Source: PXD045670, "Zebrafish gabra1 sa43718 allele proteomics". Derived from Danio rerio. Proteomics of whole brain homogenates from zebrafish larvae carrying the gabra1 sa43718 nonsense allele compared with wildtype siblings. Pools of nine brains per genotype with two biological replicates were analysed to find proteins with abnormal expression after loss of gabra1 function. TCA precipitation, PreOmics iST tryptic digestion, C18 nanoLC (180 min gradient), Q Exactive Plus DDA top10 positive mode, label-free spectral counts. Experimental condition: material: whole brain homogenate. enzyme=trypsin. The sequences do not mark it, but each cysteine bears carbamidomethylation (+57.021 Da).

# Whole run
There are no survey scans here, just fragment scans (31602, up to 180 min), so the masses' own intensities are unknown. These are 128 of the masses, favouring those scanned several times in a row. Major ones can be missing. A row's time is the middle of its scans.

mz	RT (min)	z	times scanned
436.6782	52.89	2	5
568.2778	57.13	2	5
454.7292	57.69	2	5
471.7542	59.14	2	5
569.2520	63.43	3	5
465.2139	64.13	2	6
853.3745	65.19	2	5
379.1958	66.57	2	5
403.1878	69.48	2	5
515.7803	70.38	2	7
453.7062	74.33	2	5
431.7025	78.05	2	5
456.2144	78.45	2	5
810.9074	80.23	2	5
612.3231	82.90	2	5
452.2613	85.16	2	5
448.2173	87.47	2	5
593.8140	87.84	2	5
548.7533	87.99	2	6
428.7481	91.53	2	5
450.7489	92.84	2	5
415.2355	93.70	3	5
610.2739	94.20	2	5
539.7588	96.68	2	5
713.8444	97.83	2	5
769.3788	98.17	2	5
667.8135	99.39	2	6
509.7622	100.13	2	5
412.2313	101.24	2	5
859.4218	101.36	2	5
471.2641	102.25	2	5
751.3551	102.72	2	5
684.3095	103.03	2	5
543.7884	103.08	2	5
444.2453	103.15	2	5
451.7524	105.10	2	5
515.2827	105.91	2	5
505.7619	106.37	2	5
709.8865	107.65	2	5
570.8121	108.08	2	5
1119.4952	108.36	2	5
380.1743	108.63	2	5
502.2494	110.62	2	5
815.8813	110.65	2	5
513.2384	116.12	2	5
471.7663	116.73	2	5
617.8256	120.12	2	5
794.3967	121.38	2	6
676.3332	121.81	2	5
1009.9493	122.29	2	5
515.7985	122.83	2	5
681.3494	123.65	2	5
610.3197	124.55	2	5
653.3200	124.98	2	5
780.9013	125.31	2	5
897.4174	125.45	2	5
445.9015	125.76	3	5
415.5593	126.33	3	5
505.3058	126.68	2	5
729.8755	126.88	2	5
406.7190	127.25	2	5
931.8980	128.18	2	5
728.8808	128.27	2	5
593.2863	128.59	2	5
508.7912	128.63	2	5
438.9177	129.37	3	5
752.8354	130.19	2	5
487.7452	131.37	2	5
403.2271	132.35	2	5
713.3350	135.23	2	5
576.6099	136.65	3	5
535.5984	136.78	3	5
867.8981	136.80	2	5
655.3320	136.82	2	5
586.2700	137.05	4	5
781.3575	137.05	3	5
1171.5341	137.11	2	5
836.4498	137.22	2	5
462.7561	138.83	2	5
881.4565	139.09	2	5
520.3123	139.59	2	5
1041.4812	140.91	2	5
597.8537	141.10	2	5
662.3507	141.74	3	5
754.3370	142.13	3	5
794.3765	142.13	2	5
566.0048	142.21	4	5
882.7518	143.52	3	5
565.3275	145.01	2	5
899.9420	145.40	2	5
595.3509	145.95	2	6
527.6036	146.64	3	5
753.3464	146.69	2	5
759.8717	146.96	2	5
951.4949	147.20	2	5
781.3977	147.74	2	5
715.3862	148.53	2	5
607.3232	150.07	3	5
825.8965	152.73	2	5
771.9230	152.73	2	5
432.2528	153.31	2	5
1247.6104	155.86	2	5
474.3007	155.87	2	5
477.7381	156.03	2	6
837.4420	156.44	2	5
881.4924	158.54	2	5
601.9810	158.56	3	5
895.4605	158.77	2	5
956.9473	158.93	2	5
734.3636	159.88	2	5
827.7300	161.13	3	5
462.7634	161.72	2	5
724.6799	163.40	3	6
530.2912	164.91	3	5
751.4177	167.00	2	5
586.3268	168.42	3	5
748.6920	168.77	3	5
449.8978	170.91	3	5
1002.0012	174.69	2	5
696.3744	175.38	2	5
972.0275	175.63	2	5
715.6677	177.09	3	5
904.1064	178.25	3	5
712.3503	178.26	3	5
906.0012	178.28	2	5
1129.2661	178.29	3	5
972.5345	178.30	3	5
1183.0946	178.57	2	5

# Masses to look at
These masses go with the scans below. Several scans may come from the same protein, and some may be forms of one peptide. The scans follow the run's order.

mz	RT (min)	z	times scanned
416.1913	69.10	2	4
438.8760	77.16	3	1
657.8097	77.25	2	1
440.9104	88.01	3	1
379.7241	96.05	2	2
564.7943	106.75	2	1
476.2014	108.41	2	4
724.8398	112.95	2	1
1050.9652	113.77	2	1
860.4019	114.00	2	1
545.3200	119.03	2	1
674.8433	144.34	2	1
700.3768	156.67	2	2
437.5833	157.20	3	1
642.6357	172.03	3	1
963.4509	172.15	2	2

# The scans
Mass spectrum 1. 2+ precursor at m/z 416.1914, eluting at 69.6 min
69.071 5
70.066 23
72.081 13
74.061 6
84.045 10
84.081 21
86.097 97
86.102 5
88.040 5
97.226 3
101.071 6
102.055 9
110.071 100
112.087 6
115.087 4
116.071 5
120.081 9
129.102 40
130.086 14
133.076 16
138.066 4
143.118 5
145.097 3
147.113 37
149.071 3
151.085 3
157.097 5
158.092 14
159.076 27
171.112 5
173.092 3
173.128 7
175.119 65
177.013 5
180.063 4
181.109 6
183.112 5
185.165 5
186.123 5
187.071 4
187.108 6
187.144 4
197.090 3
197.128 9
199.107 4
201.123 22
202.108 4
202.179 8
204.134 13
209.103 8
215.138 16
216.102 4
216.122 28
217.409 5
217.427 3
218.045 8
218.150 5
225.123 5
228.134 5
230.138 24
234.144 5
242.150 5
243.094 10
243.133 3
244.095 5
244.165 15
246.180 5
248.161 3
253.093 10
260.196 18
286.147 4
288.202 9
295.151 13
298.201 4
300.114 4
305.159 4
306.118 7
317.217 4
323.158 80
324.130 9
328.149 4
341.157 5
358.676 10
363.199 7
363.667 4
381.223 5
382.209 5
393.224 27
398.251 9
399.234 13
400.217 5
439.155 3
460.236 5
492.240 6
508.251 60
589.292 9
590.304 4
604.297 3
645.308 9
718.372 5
Proposed peptide: DAHDAFR (very likely, 95%)
Ions assigned: 88.040: a1, 110.071: immonium H, 112.087: immonium R-NH3, 120.081: immonium F, 158.092: y1-NH3, 159.076: a2, 175.119: y1, 187.071: b2, 305.159: y2-NH3, 306.118: b3-H2O, 323.158: y5++, 324.130: b3, 358.676: y6++, 393.224: y3, 439.155: b4, 508.251: y4, 645.308: y5

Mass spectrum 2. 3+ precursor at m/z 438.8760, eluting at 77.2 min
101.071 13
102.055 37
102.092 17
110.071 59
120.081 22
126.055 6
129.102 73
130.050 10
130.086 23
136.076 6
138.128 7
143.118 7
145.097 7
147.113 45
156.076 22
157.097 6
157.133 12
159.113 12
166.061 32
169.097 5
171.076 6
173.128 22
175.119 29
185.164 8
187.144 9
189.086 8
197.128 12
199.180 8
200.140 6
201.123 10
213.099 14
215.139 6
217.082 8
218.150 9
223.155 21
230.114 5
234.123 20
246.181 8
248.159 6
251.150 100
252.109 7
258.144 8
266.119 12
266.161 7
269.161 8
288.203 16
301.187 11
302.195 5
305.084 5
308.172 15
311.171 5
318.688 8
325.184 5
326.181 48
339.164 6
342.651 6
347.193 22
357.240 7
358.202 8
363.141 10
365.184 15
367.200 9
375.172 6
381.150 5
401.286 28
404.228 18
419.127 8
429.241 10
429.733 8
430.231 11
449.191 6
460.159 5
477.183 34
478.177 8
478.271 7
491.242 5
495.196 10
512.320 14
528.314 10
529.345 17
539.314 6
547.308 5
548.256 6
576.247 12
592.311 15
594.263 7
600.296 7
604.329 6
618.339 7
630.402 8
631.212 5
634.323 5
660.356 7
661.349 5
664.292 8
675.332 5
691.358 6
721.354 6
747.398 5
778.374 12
Proposed peptide: ENHNVENIM[Oxidation]AK (near certain, 99%)
Ions assigned: 102.055: a1, 110.071: immonium H, 129.102: y1-H2O, 130.086: y1-NH3, 147.113: y1, 200.140: y2-H2O, 201.123: y2-NH3, 218.150: y2, 301.187: y3-CH4SO, 363.141: b3-H2O, 365.184: y3, 375.172: internal-NIM[Oxidation], 381.150: b3, 477.183: b4-H2O, 478.271: y4, 495.196: b4, 528.314: y5-CH4SO, 576.247: b5-H2O, 592.311: y5, 594.263: b5, 721.354: y6

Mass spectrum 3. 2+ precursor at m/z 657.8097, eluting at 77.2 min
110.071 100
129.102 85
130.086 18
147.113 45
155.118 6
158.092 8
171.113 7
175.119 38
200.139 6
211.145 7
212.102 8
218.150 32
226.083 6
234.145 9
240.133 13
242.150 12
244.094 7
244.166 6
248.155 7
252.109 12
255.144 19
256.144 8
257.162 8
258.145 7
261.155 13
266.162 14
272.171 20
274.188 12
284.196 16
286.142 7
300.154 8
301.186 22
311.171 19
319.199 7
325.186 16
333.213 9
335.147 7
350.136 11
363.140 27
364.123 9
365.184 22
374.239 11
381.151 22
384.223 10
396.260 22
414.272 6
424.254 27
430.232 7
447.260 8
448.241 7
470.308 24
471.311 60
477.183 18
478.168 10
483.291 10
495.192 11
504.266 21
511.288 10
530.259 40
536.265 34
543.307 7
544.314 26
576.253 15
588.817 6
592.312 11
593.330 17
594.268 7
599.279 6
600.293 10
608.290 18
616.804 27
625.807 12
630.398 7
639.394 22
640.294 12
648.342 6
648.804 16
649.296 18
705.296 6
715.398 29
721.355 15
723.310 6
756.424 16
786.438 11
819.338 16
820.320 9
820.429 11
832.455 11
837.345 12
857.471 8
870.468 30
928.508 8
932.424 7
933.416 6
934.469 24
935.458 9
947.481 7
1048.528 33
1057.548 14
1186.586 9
The same neutral mass as scan 2, in a different charge state and at about the same time. Shared peaks include scan 2's b3, b4, b5, y1, y2, y3, y5 and y6.
Proposed peptide: ENHNVENIM[Oxidation]AK (near certain, 99%)
Ions assigned: 110.071: immonium H, 129.102: y1-H2O, 130.086: y1-NH3, 147.113: y1, 200.139: y2-H2O, 218.150: y2, 226.083: b2-H2O, 244.094: b2, 301.186: y3-CH4SO, 363.140: b3-H2O, 364.123: b3-NH3, 365.184: y3, 381.151: b3, 414.272: y4-CH4SO, 477.183: b4-H2O, 478.168: b4-NH3, 495.192: b4, 504.266: y9-CH4SO++, 536.265: y9++, 576.253: b5-H2O, 592.312: y5, 594.268: b5, 625.807: parent-CH4SO++, 648.804: parent-H2O++, 649.296: parent-NH3++, 705.296: b6-H2O, 721.355: y6, 723.310: b6, 756.424: y7-CH4SO, 819.338: b7-H2O, 820.320: b7-NH3, 820.429: y7, 837.345: b7, 870.468: y8-CH4SO, 932.424: b8-H2O, 933.416: b8-NH3, 934.469: y8

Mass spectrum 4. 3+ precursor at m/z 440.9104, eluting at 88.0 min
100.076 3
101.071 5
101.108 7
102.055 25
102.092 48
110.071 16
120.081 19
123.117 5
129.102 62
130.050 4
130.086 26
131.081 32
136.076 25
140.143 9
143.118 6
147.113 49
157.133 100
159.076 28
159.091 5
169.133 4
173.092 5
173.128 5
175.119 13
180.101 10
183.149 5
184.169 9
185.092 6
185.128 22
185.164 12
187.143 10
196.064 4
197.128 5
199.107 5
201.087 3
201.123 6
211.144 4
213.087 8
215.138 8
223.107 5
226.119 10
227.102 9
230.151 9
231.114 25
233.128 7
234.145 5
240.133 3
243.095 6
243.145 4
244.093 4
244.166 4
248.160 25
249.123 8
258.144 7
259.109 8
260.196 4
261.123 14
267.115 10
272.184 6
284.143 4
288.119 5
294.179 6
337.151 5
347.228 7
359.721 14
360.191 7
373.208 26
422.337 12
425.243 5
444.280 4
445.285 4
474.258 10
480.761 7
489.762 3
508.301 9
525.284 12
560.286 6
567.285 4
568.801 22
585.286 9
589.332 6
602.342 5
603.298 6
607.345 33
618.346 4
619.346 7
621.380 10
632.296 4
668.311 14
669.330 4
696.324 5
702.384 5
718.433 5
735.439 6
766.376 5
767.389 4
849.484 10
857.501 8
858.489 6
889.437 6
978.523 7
Proposed peptide: ALSAENKPYVTK (near certain, 99%)
Ions assigned: 101.108: immonium K, 102.055: immonium E, 129.102: y1-H2O, 130.086: y1-NH3, 136.076: immonium Y, 147.113: y1, 157.133: a2, 185.128: b2, 230.151: y2-H2O, 244.166: a3, 248.160: y2, 288.119: internal-SAE, 347.228: y3, 360.191: internal-PYV, 425.243: y7++, 480.761: y8-H2O++, 489.762: y8++, 525.284: y9++, 560.286: y10-NH3++, 568.801: y10++, 589.332: y5-H2O, 607.345: y5, 735.439: y6, 849.484: y7, 978.523: y8

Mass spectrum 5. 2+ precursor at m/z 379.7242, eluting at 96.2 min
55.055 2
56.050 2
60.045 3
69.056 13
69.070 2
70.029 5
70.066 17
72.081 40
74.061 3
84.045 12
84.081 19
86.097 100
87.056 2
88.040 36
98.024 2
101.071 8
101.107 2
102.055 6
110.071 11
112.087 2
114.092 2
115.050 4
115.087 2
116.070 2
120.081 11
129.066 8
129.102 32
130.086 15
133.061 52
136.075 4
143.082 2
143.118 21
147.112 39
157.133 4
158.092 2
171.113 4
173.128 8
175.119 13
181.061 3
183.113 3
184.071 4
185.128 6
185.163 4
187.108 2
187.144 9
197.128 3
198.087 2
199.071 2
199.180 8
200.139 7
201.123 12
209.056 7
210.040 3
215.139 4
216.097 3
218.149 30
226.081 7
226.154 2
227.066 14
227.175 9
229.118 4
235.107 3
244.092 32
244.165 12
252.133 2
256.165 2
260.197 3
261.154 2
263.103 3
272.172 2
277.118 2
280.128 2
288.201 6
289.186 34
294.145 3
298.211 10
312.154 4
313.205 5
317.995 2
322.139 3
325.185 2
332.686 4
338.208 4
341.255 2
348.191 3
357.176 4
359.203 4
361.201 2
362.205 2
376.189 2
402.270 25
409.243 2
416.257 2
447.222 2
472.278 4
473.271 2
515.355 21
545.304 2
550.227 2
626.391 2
Proposed peptide: DQLLAAK (likely, 70%)
Ions assigned: 84.045: immonium Q-NH3, 84.081: immonium K-NH3, 86.097: immonium L/I, 88.040: a1, 101.071: immonium Q, 101.107: immonium K, 115.087: internal-AA-CO, 129.102: y1-H2O, 130.086: y1-NH3, 143.082: internal-AA, 147.112: y1, 157.133: internal-LA-CO, 185.128: internal-LA, 199.180: internal-LL-CO, 200.139: y2-H2O, 201.123: y2-NH3, 216.097: a2, 218.149: y2, 226.081: b2-H2O, 227.066: b2-NH3, 227.175: internal-LL, 244.092: b2, 256.165: internal-LAA, 289.186: y3, 298.211: internal-LLA, 357.176: b3, 402.270: y4, 515.355: y5, 626.391: y6-NH3

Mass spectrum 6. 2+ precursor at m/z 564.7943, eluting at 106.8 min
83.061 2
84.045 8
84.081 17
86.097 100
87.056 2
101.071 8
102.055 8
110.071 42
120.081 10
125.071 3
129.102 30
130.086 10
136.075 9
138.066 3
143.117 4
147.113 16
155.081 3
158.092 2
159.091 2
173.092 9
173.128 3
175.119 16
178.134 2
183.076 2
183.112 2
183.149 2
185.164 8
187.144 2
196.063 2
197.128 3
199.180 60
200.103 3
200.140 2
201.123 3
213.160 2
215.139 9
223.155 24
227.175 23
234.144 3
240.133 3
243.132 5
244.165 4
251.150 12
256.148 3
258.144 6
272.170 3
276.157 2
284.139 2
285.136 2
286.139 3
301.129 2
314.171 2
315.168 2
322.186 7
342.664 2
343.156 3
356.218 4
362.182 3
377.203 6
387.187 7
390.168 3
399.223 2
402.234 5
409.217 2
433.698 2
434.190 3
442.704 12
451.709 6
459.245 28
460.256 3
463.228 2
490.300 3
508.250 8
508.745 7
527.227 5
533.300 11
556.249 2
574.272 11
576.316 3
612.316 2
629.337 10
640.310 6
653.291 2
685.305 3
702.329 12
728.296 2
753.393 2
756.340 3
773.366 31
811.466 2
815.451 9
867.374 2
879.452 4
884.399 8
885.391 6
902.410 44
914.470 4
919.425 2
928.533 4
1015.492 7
Proposed peptide: LLEAQDHFR (near certain, 99%)
Ions assigned: 84.045: immonium E-H2O, 86.097: immonium L/I, 101.071: immonium Q, 102.055: immonium E, 110.071: immonium H, 120.081: immonium F, 158.092: y1-NH3, 175.119: y1, 199.180: a2, 200.103: internal-AQ, 215.139: internal-LE-CO, 227.175: b2, 243.132: internal-LE, 285.136: internal-HF, 314.171: internal-LEA, 322.186: y2, 342.664: y5-H2O++, 343.156: y5-NH3++, 356.218: b3, 387.187: y6++, 442.704: y7-H2O++, 451.709: y7++, 459.245: y3, 508.250: y8++, 574.272: y4, 685.305: y5-NH3, 702.329: y5, 756.340: y6-NH3, 773.366: y6, 884.399: y7-H2O, 885.391: y7-NH3, 902.410: y7, 1015.492: y8

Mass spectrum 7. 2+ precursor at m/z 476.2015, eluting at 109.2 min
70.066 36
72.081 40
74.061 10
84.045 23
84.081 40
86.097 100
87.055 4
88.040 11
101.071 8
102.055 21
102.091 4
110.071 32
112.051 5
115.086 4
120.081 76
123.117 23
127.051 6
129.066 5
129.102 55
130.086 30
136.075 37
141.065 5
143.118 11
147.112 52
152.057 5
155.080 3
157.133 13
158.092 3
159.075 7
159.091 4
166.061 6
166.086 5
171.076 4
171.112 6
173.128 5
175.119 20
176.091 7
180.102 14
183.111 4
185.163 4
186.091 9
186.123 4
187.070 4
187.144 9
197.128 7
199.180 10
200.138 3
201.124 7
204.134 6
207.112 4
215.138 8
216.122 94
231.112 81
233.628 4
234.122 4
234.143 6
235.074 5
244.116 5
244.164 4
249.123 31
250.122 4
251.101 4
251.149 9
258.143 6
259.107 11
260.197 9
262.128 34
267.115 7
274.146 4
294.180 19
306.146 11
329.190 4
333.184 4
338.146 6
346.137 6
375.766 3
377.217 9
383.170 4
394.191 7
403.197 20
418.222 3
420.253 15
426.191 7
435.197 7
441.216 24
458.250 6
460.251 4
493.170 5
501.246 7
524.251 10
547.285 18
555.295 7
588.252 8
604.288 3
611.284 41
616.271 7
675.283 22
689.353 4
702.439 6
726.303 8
Proposed peptide: EFSM[Oxidation]M[Oxidation]FK (near certain, 99%)
Ions assigned: 84.045: immonium E-H2O, 84.081: immonium K-NH3, 102.055: a1, 120.081: immonium F, 129.102: y1-H2O, 130.086: y1-NH3, 147.112: y1, 249.123: a2, 259.107: b2-H2O, 294.180: y2, 306.146: y5-CH4SO++, 338.146: y5++, 346.137: b3-H2O, 377.217: y3-CH4SO, 441.216: y3, 493.170: b4-H2O, 524.251: y4-CH4SO, 588.252: y4, 611.284: y5-CH4SO, 675.283: y5

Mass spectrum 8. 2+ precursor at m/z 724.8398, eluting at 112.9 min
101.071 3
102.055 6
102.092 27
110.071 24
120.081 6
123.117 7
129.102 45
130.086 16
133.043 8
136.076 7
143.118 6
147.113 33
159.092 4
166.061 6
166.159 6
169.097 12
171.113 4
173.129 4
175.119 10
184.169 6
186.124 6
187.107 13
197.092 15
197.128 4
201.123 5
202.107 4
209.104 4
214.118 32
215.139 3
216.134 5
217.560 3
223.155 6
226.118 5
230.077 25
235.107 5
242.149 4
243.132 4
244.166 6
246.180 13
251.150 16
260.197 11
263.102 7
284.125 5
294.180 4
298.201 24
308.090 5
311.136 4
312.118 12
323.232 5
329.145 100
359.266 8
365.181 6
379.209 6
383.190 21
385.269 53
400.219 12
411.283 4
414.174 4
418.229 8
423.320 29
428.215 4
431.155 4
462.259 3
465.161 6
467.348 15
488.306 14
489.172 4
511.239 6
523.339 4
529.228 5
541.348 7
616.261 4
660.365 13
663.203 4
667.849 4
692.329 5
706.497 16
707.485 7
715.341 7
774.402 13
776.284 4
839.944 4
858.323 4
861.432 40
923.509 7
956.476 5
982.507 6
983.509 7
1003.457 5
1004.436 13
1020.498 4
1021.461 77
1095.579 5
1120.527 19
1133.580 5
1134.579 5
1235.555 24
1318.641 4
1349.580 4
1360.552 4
Proposed peptide: VNDVCSNGDELVK (near certain, 99%)
Ions assigned: 102.055: immonium E, 129.102: y1-H2O, 130.086: y1-NH3, 133.043: immonium C(cam), 147.113: y1, 186.124: a2, 197.092: b2-NH3, 214.118: b2, 215.139: internal-EL-CO, 230.077: internal-ND, 243.132: internal-EL, 246.180: y2, 311.136: b3-H2O, 312.118: b3-NH3, 329.145: b3, 359.266: y3, 400.219: a4, 428.215: b4, 488.306: y4, 489.172: internal-NDVC, 511.239: y9++, 774.402: y7, 861.432: y8, 1003.457: y9-H2O, 1004.436: y9-NH3, 1021.461: y9, 1120.527: y10, 1235.555: y11

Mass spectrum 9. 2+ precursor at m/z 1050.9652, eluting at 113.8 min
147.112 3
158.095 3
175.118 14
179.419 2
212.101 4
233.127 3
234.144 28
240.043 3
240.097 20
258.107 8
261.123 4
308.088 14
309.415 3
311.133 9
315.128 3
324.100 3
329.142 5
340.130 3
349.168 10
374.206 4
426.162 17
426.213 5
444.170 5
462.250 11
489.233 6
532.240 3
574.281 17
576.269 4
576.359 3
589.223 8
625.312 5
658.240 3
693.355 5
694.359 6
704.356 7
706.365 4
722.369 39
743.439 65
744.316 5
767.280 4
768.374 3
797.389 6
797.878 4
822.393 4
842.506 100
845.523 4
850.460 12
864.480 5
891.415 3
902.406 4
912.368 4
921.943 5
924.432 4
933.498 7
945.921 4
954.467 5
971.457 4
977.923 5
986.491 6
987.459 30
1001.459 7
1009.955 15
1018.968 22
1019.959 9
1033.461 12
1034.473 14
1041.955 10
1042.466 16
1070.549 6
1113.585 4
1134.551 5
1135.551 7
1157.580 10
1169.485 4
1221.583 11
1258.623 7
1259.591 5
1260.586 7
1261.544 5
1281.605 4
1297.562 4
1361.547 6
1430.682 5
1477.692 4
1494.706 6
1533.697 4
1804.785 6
Proposed peptide: EQADYCISHM[Oxidation]KPYLDSK (very likely, 90%)
Ions assigned: 147.112: y1, 234.144: y2, 240.097: b2-H2O, 258.107: b2, 311.133: b3-H2O, 315.128: internal-QAD, 329.142: b3, 349.168: y3, 374.206: internal-PYL, 426.162: b4-H2O, 444.170: b4, 462.250: y4, 489.233: internal-PYLD, 589.223: b5-H2O, 625.312: y5, 704.356: y6-H2O, 722.369: y6, 767.280: b6, 850.460: y7, 933.498: y8-CH4SO, 977.923: b16++, 1018.968: parent-CH4SO++, 1041.955: parent-H2O++, 1042.466: parent-NH3++, 1070.549: y9-CH4SO, 1134.551: y9, 1135.551: y9 isotope, 1157.580: y10-CH4SO, 1221.583: y10, 1361.547: b11-H2O, 1477.692: y12-NH3, 1494.706: y12

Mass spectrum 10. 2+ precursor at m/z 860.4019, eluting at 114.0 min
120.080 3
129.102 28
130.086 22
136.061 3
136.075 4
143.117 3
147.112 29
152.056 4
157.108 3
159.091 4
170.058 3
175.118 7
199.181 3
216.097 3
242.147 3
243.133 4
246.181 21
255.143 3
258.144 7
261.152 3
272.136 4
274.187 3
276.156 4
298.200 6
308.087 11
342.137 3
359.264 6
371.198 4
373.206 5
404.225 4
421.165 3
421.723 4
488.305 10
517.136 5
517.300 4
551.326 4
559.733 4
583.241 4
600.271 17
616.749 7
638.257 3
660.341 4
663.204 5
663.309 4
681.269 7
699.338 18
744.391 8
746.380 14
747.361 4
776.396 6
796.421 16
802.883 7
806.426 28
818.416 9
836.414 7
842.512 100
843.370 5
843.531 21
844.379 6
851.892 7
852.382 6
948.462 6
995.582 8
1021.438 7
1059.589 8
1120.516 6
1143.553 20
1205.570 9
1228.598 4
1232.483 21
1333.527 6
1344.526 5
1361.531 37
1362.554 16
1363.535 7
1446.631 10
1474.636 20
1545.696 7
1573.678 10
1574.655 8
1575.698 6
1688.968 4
Compared with scan 8, this peptide measures about 271.12 Da heavier. Recurring here: that scan's y1, y2, y3, y4 and y10. Shifted by that mass: that scan's b3 to 600.271 (b5 here), b4 to 699.338 (b6 here).
Proposed peptide: DRVNDVCSNGDELVK (near certain, 99%)
Ions assigned: 129.102: y1-H2O, 130.086: y1-NH3, 147.112: y1, 246.181: y2, 272.136: b2, 359.264: y3, 371.198: b3, 488.305: y4, 583.241: b5-NH3, 600.271: b5, 616.749: b11++, 660.341: y6, 681.269: b12++, 699.338: b6, 802.883: y14++, 851.892: parent-NH3++, 1120.516: y10, 1232.483: b11, 1344.526: b12-NH3, 1361.531: b12, 1474.636: b13, 1545.696: a14, 1573.678: b14

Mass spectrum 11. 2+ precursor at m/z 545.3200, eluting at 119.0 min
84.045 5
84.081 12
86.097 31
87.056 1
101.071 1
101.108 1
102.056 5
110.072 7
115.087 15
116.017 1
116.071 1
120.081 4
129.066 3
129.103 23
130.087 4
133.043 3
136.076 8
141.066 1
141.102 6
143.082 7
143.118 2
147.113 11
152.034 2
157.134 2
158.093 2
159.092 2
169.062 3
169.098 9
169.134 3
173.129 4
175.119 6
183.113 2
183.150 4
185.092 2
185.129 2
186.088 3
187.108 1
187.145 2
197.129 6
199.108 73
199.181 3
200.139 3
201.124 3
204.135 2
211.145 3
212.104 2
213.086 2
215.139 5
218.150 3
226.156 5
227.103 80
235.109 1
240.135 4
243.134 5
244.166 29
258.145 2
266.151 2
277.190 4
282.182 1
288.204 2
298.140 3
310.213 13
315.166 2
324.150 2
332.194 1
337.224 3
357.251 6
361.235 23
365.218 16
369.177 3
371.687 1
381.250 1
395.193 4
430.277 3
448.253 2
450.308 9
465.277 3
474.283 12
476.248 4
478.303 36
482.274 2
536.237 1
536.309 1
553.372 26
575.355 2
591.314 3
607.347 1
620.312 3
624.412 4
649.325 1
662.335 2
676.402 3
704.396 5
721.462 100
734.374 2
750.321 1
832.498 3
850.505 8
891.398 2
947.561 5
Proposed peptide: AAPEPAPVLPK (near certain, 99%)
Ions assigned: 84.045: immonium E-H2O, 84.081: immonium K-NH3, 86.097: immonium L/I, 101.108: immonium K, 102.056: immonium E, 115.087: a2, 129.103: y1-H2O, 130.087: y1-NH3, 143.082: b2, 147.113: y1, 226.156: y2-H2O, 240.135: b3, 244.166: y2, 266.151: internal-PAP, 277.190: y5++, 298.140: internal-APE, 310.213: internal-PVL, 357.251: y3, 361.235: y7++, 365.218: internal-PAPV, 369.177: b4, 381.250: internal-APVL, 395.193: internal-APEP, 465.277: y9-H2O++, 474.283: y9++, 478.303: internal-PAPVL, 553.372: y5, 575.355: internal-PAPVLP, 591.314: internal-PEPAPV, 624.412: y6, 721.462: y7, 832.498: y8-H2O, 850.505: y8, 947.561: y9

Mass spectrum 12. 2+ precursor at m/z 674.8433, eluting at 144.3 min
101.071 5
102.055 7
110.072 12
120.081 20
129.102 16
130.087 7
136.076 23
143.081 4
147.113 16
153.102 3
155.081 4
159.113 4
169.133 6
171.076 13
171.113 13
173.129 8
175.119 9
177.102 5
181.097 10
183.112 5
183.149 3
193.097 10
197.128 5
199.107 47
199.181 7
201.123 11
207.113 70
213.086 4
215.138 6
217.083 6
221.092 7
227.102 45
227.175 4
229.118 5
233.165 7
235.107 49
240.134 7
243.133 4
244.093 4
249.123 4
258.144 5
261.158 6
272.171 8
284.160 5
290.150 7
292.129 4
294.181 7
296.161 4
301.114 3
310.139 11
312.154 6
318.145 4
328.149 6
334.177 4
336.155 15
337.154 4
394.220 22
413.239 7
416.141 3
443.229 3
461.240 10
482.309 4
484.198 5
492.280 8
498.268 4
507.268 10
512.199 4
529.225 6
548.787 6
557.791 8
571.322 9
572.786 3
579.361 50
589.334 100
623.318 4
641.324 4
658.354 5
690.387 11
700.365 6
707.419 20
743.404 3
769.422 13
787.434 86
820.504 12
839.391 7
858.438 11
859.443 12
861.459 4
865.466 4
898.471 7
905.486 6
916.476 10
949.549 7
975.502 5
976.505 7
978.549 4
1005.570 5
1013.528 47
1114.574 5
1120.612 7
Proposed peptide: SFTPEPTPPTFK (near certain, 99%)
Ions assigned: 102.055: immonium E, 120.081: immonium F, 129.102: y1-H2O, 130.087: y1-NH3, 147.113: y1, 171.113: internal-TP-CO, 181.097: internal-TP-H2O, 199.107: internal-TP, 207.113: a2, 227.102: internal-PE, 235.107: b2, 249.123: internal-FT, 294.181: y2, 296.161: internal-PTP, 310.139: internal-TPE-H2O, 318.145: b3-H2O, 328.149: internal-TPE, 336.155: b3, 394.220: y7++, 443.229: internal-PPTF, 492.280: y4, 507.268: y9++, 548.787: y10-H2O++, 557.791: y10++, 571.322: y5-H2O, 589.334: y5, 641.324: internal-PTPPTF, 690.387: y6, 769.422: y7-H2O, 787.434: y7, 839.391: b8-H2O, 898.471: y8-H2O, 916.476: y8, 1013.528: y9, 1114.574: y10

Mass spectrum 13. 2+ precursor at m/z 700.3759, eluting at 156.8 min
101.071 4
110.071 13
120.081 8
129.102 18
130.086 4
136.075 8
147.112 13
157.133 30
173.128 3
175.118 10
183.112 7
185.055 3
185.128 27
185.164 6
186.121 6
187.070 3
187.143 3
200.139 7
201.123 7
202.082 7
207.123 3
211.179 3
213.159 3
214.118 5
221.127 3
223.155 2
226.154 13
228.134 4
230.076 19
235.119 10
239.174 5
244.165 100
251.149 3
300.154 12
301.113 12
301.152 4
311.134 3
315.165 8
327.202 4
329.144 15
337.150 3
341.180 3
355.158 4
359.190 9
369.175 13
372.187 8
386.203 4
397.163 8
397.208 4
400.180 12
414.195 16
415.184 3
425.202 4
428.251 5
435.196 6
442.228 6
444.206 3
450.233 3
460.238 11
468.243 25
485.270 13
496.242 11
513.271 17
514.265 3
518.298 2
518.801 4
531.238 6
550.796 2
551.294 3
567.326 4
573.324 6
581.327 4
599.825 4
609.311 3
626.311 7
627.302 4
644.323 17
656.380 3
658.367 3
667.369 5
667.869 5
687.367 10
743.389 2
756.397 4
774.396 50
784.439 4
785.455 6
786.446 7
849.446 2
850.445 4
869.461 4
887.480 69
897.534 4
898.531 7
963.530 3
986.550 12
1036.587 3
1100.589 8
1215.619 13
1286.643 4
Proposed peptide: LADNVLSNLTDPK (near certain, 99%)
Ions assigned: 129.102: y1-H2O, 130.086: y1-NH3, 147.112: y1, 157.133: a2, 173.128: internal-LS-CO, 183.112: internal-LS-H2O, 185.128: b2, 185.164: internal-VL-CO, 186.121: internal-NV-CO, 187.070: internal-AD, 200.139: internal-NL-CO, 201.123: internal-LS, 202.082: internal-SN, 213.159: internal-VL, 214.118: internal-NV, 226.154: y2-H2O, 228.134: internal-NL, 230.076: internal-DN, 244.165: y2, 300.154: b3, 301.113: internal-ADN, 315.165: internal-LSN, 327.202: internal-NVL, 329.144: internal-DNV, 341.180: y3-H2O, 359.190: y3, 386.203: a4, 400.180: internal-ADNV, 414.195: b4, 428.251: internal-LSNL, 442.228: y4-H2O, 444.206: internal-NLTD, 460.238: y4, 485.270: y9-NH3++, 496.242: b5-NH3, 513.271: b5, 550.796: y10++, 551.294: y10++ isotope, 573.324: y5, 687.367: y6, 774.396: y7, 869.461: y8-H2O, 887.480: y8, 986.550: y9, 1100.589: y10, 1215.619: y11, 1286.643: y12

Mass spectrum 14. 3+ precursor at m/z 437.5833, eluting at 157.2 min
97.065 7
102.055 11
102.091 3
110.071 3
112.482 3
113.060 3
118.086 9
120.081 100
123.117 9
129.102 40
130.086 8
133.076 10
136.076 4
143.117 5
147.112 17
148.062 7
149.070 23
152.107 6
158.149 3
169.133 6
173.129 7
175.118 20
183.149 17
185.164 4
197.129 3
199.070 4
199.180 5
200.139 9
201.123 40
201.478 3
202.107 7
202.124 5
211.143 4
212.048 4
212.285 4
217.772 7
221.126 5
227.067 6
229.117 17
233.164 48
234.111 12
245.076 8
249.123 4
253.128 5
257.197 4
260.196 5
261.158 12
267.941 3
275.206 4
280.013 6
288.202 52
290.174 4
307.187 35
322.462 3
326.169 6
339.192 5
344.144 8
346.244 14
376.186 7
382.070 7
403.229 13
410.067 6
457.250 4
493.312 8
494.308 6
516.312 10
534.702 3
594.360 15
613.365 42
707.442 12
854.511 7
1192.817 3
Proposed peptide: VEDLFLTFAKK (near certain, 99%)
Ions assigned: 102.055: immonium E, 120.081: immonium F, 129.102: y1-H2O, 130.086: y1-NH3, 147.112: y1, 201.123: a2, 229.117: b2, 257.197: y2-H2O, 275.206: y2, 344.144: b3, 346.244: y3, 376.186: internal-DLF, 493.312: y4, 594.360: y5, 707.442: y6, 854.511: y7

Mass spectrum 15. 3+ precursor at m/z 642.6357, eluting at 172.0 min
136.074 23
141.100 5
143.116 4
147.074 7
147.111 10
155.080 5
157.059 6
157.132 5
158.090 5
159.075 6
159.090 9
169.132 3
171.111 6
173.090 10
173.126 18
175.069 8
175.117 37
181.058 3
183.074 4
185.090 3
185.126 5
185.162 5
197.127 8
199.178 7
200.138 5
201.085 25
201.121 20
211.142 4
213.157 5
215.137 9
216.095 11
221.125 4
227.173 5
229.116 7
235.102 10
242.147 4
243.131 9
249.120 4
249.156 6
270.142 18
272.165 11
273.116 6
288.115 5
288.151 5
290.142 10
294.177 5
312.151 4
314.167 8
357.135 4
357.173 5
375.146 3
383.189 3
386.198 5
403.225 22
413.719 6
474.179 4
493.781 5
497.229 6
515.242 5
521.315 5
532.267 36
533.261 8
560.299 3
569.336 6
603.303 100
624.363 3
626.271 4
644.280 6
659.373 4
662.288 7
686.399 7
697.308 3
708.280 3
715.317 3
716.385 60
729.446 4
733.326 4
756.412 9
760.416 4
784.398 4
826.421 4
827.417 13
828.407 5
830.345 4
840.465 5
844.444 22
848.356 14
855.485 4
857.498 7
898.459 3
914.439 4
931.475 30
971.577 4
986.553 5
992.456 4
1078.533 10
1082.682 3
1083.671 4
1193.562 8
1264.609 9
Proposed peptide: SSLSSAEADFSQLAELDR (very likely, 90%)
Ions assigned: 147.074: a2, 157.059: b2-H2O, 157.132: internal-LA-CO, 158.090: y1-NH3, 159.075: internal-SA, 173.090: internal-AE-CO, 173.126: internal-SL-CO, 175.069: b2, 175.117: y1, 183.074: internal-AE-H2O, 185.126: internal-LA, 201.085: internal-AE, 201.121: internal-SL, 215.137: internal-EL-CO, 216.095: internal-SQ, 229.116: internal-LD, 242.147: internal-QL, 243.131: internal-EL, 270.142: b3-H2O, 273.116: y2-NH3, 288.115: internal-SAE, 288.151: b3, 290.142: y2, 314.167: internal-LAE, 357.173: b4-H2O, 375.146: internal-SSAE, 386.198: y3-NH3, 403.225: y3, 413.719: y7-H2O++, 515.242: b6-H2O, 532.267: y4, 603.303: y5, 644.280: b7-H2O, 662.288: b7, 715.317: b8-H2O, 716.385: y6, 733.326: b8, 826.421: y7-H2O, 827.417: y7-NH3, 830.345: b9-H2O, 844.444: y7, 848.356: b9, 914.439: y8-NH3, 931.475: y8, 1078.533: y9, 1193.562: y10, 1264.609: y11

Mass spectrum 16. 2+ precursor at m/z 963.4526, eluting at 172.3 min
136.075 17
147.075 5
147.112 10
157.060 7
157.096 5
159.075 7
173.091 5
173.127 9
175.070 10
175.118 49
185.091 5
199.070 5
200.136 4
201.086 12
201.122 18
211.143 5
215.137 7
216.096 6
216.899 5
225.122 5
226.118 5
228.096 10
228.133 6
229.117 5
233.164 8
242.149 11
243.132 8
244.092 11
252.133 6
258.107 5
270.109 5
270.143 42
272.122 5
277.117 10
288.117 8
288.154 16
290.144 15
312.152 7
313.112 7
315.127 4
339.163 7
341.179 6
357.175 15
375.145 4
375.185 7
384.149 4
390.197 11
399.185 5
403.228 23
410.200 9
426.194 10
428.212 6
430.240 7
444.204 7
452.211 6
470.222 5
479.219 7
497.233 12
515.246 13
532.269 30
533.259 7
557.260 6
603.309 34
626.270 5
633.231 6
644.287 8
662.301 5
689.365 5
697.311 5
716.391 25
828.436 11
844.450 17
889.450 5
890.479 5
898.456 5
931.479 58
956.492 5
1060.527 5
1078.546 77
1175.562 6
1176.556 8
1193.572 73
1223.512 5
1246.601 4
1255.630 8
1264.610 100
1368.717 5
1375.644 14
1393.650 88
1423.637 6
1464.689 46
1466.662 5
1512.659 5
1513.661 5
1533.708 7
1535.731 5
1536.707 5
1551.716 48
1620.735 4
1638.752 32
The same neutral mass as scan 15, at another charge and at about the same time. Recurring here: that scan's y4, y5, y6, y7, y8, y9, y10 and y11.
Proposed peptide: SSLSSAEADFSQLAELDR (very likely, 90%)
Ions assigned: 147.075: a2, 157.060: b2-H2O, 159.075: internal-SA, 173.091: internal-AE-CO, 173.127: internal-SL-CO, 175.070: b2, 175.118: y1, 201.086: internal-AE, 201.122: internal-SL, 215.137: internal-EL-CO, 216.096: internal-SQ, 225.122: internal-EL-H2O, 229.117: internal-LD, 242.149: internal-QL, 243.132: internal-EL, 270.109: internal-SAE-H2O, 270.143: b3-H2O, 272.122: internal-AEA, 288.117: internal-SAE, 288.154: b3, 290.144: y2, 357.175: b4-H2O, 375.185: b4, 403.228: y3, 444.204: b5-H2O, 515.246: b6-H2O, 532.269: y4, 533.259: b6, 603.309: y5, 644.287: b7-H2O, 662.301: b7, 716.391: y6, 844.450: y7, 931.479: y8, 1060.527: y9-H2O, 1078.546: y9, 1175.562: y10-H2O, 1176.556: y10-NH3, 1193.572: y10, 1246.601: y11-H2O, 1264.610: y11, 1375.644: y12-H2O, 1393.650: y12, 1464.689: y13, 1533.708: y14-H2O, 1551.716: y14, 1620.735: y15-H2O, 1638.752: y15

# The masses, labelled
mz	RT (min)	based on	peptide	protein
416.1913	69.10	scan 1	DAHDAFR	sptan1
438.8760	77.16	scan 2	ENHNVENIM[Oxidation]AK	sptan1
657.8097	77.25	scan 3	ENHNVENIM[Oxidation]AK	sptan1
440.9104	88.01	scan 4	ALSAENKPYVTK	sptan1
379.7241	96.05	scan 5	DQLLAAK (uncertain)	sptan1, if the peptide is right
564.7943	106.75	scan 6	LLEAQDHFR	sptan1
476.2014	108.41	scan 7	EFSM[Oxidation]M[Oxidation]FK	sptan1
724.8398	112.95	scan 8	VNDVCSNGDELVK	sptan1
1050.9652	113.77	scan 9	EQADYCISHM[Oxidation]KPYLDSK	sptan1
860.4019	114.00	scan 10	DRVNDVCSNGDELVK	sptan1
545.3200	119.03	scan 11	AAPEPAPVLPK	cast
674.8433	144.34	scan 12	SFTPEPTPPTFK	cast
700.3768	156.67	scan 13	LADNVLSNLTDPK	cast
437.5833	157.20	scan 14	VEDLFLTFAKK	sptan1
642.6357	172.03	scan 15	SSLSSAEADFSQLAELDR	sptan1
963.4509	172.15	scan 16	SSLSSAEADFSQLAELDR	sptan1

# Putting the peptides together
- Scans 1, 2, 3, 4, 6, 7, 8, 9, 10, 14, 15 and 16: 10 peptides of Spectrin alpha chain, non-erythrocytic 1 (sptan1, A0A8M9PQF2). These scans cover residues 1932-1946, 1948-1958, 2087-2095, 2097-2107, 2139-2163, 2356-2362, 2444-2455 and 2465-2481 of its 2501 residues. Scan 5 may belong here too.
- Scans 11, 12 and 13: 3 peptides of Calpastatin (cast, A0A8M3ALB2). These scans cover residues 673-683, 763-774 and 783-795 of its 845 residues.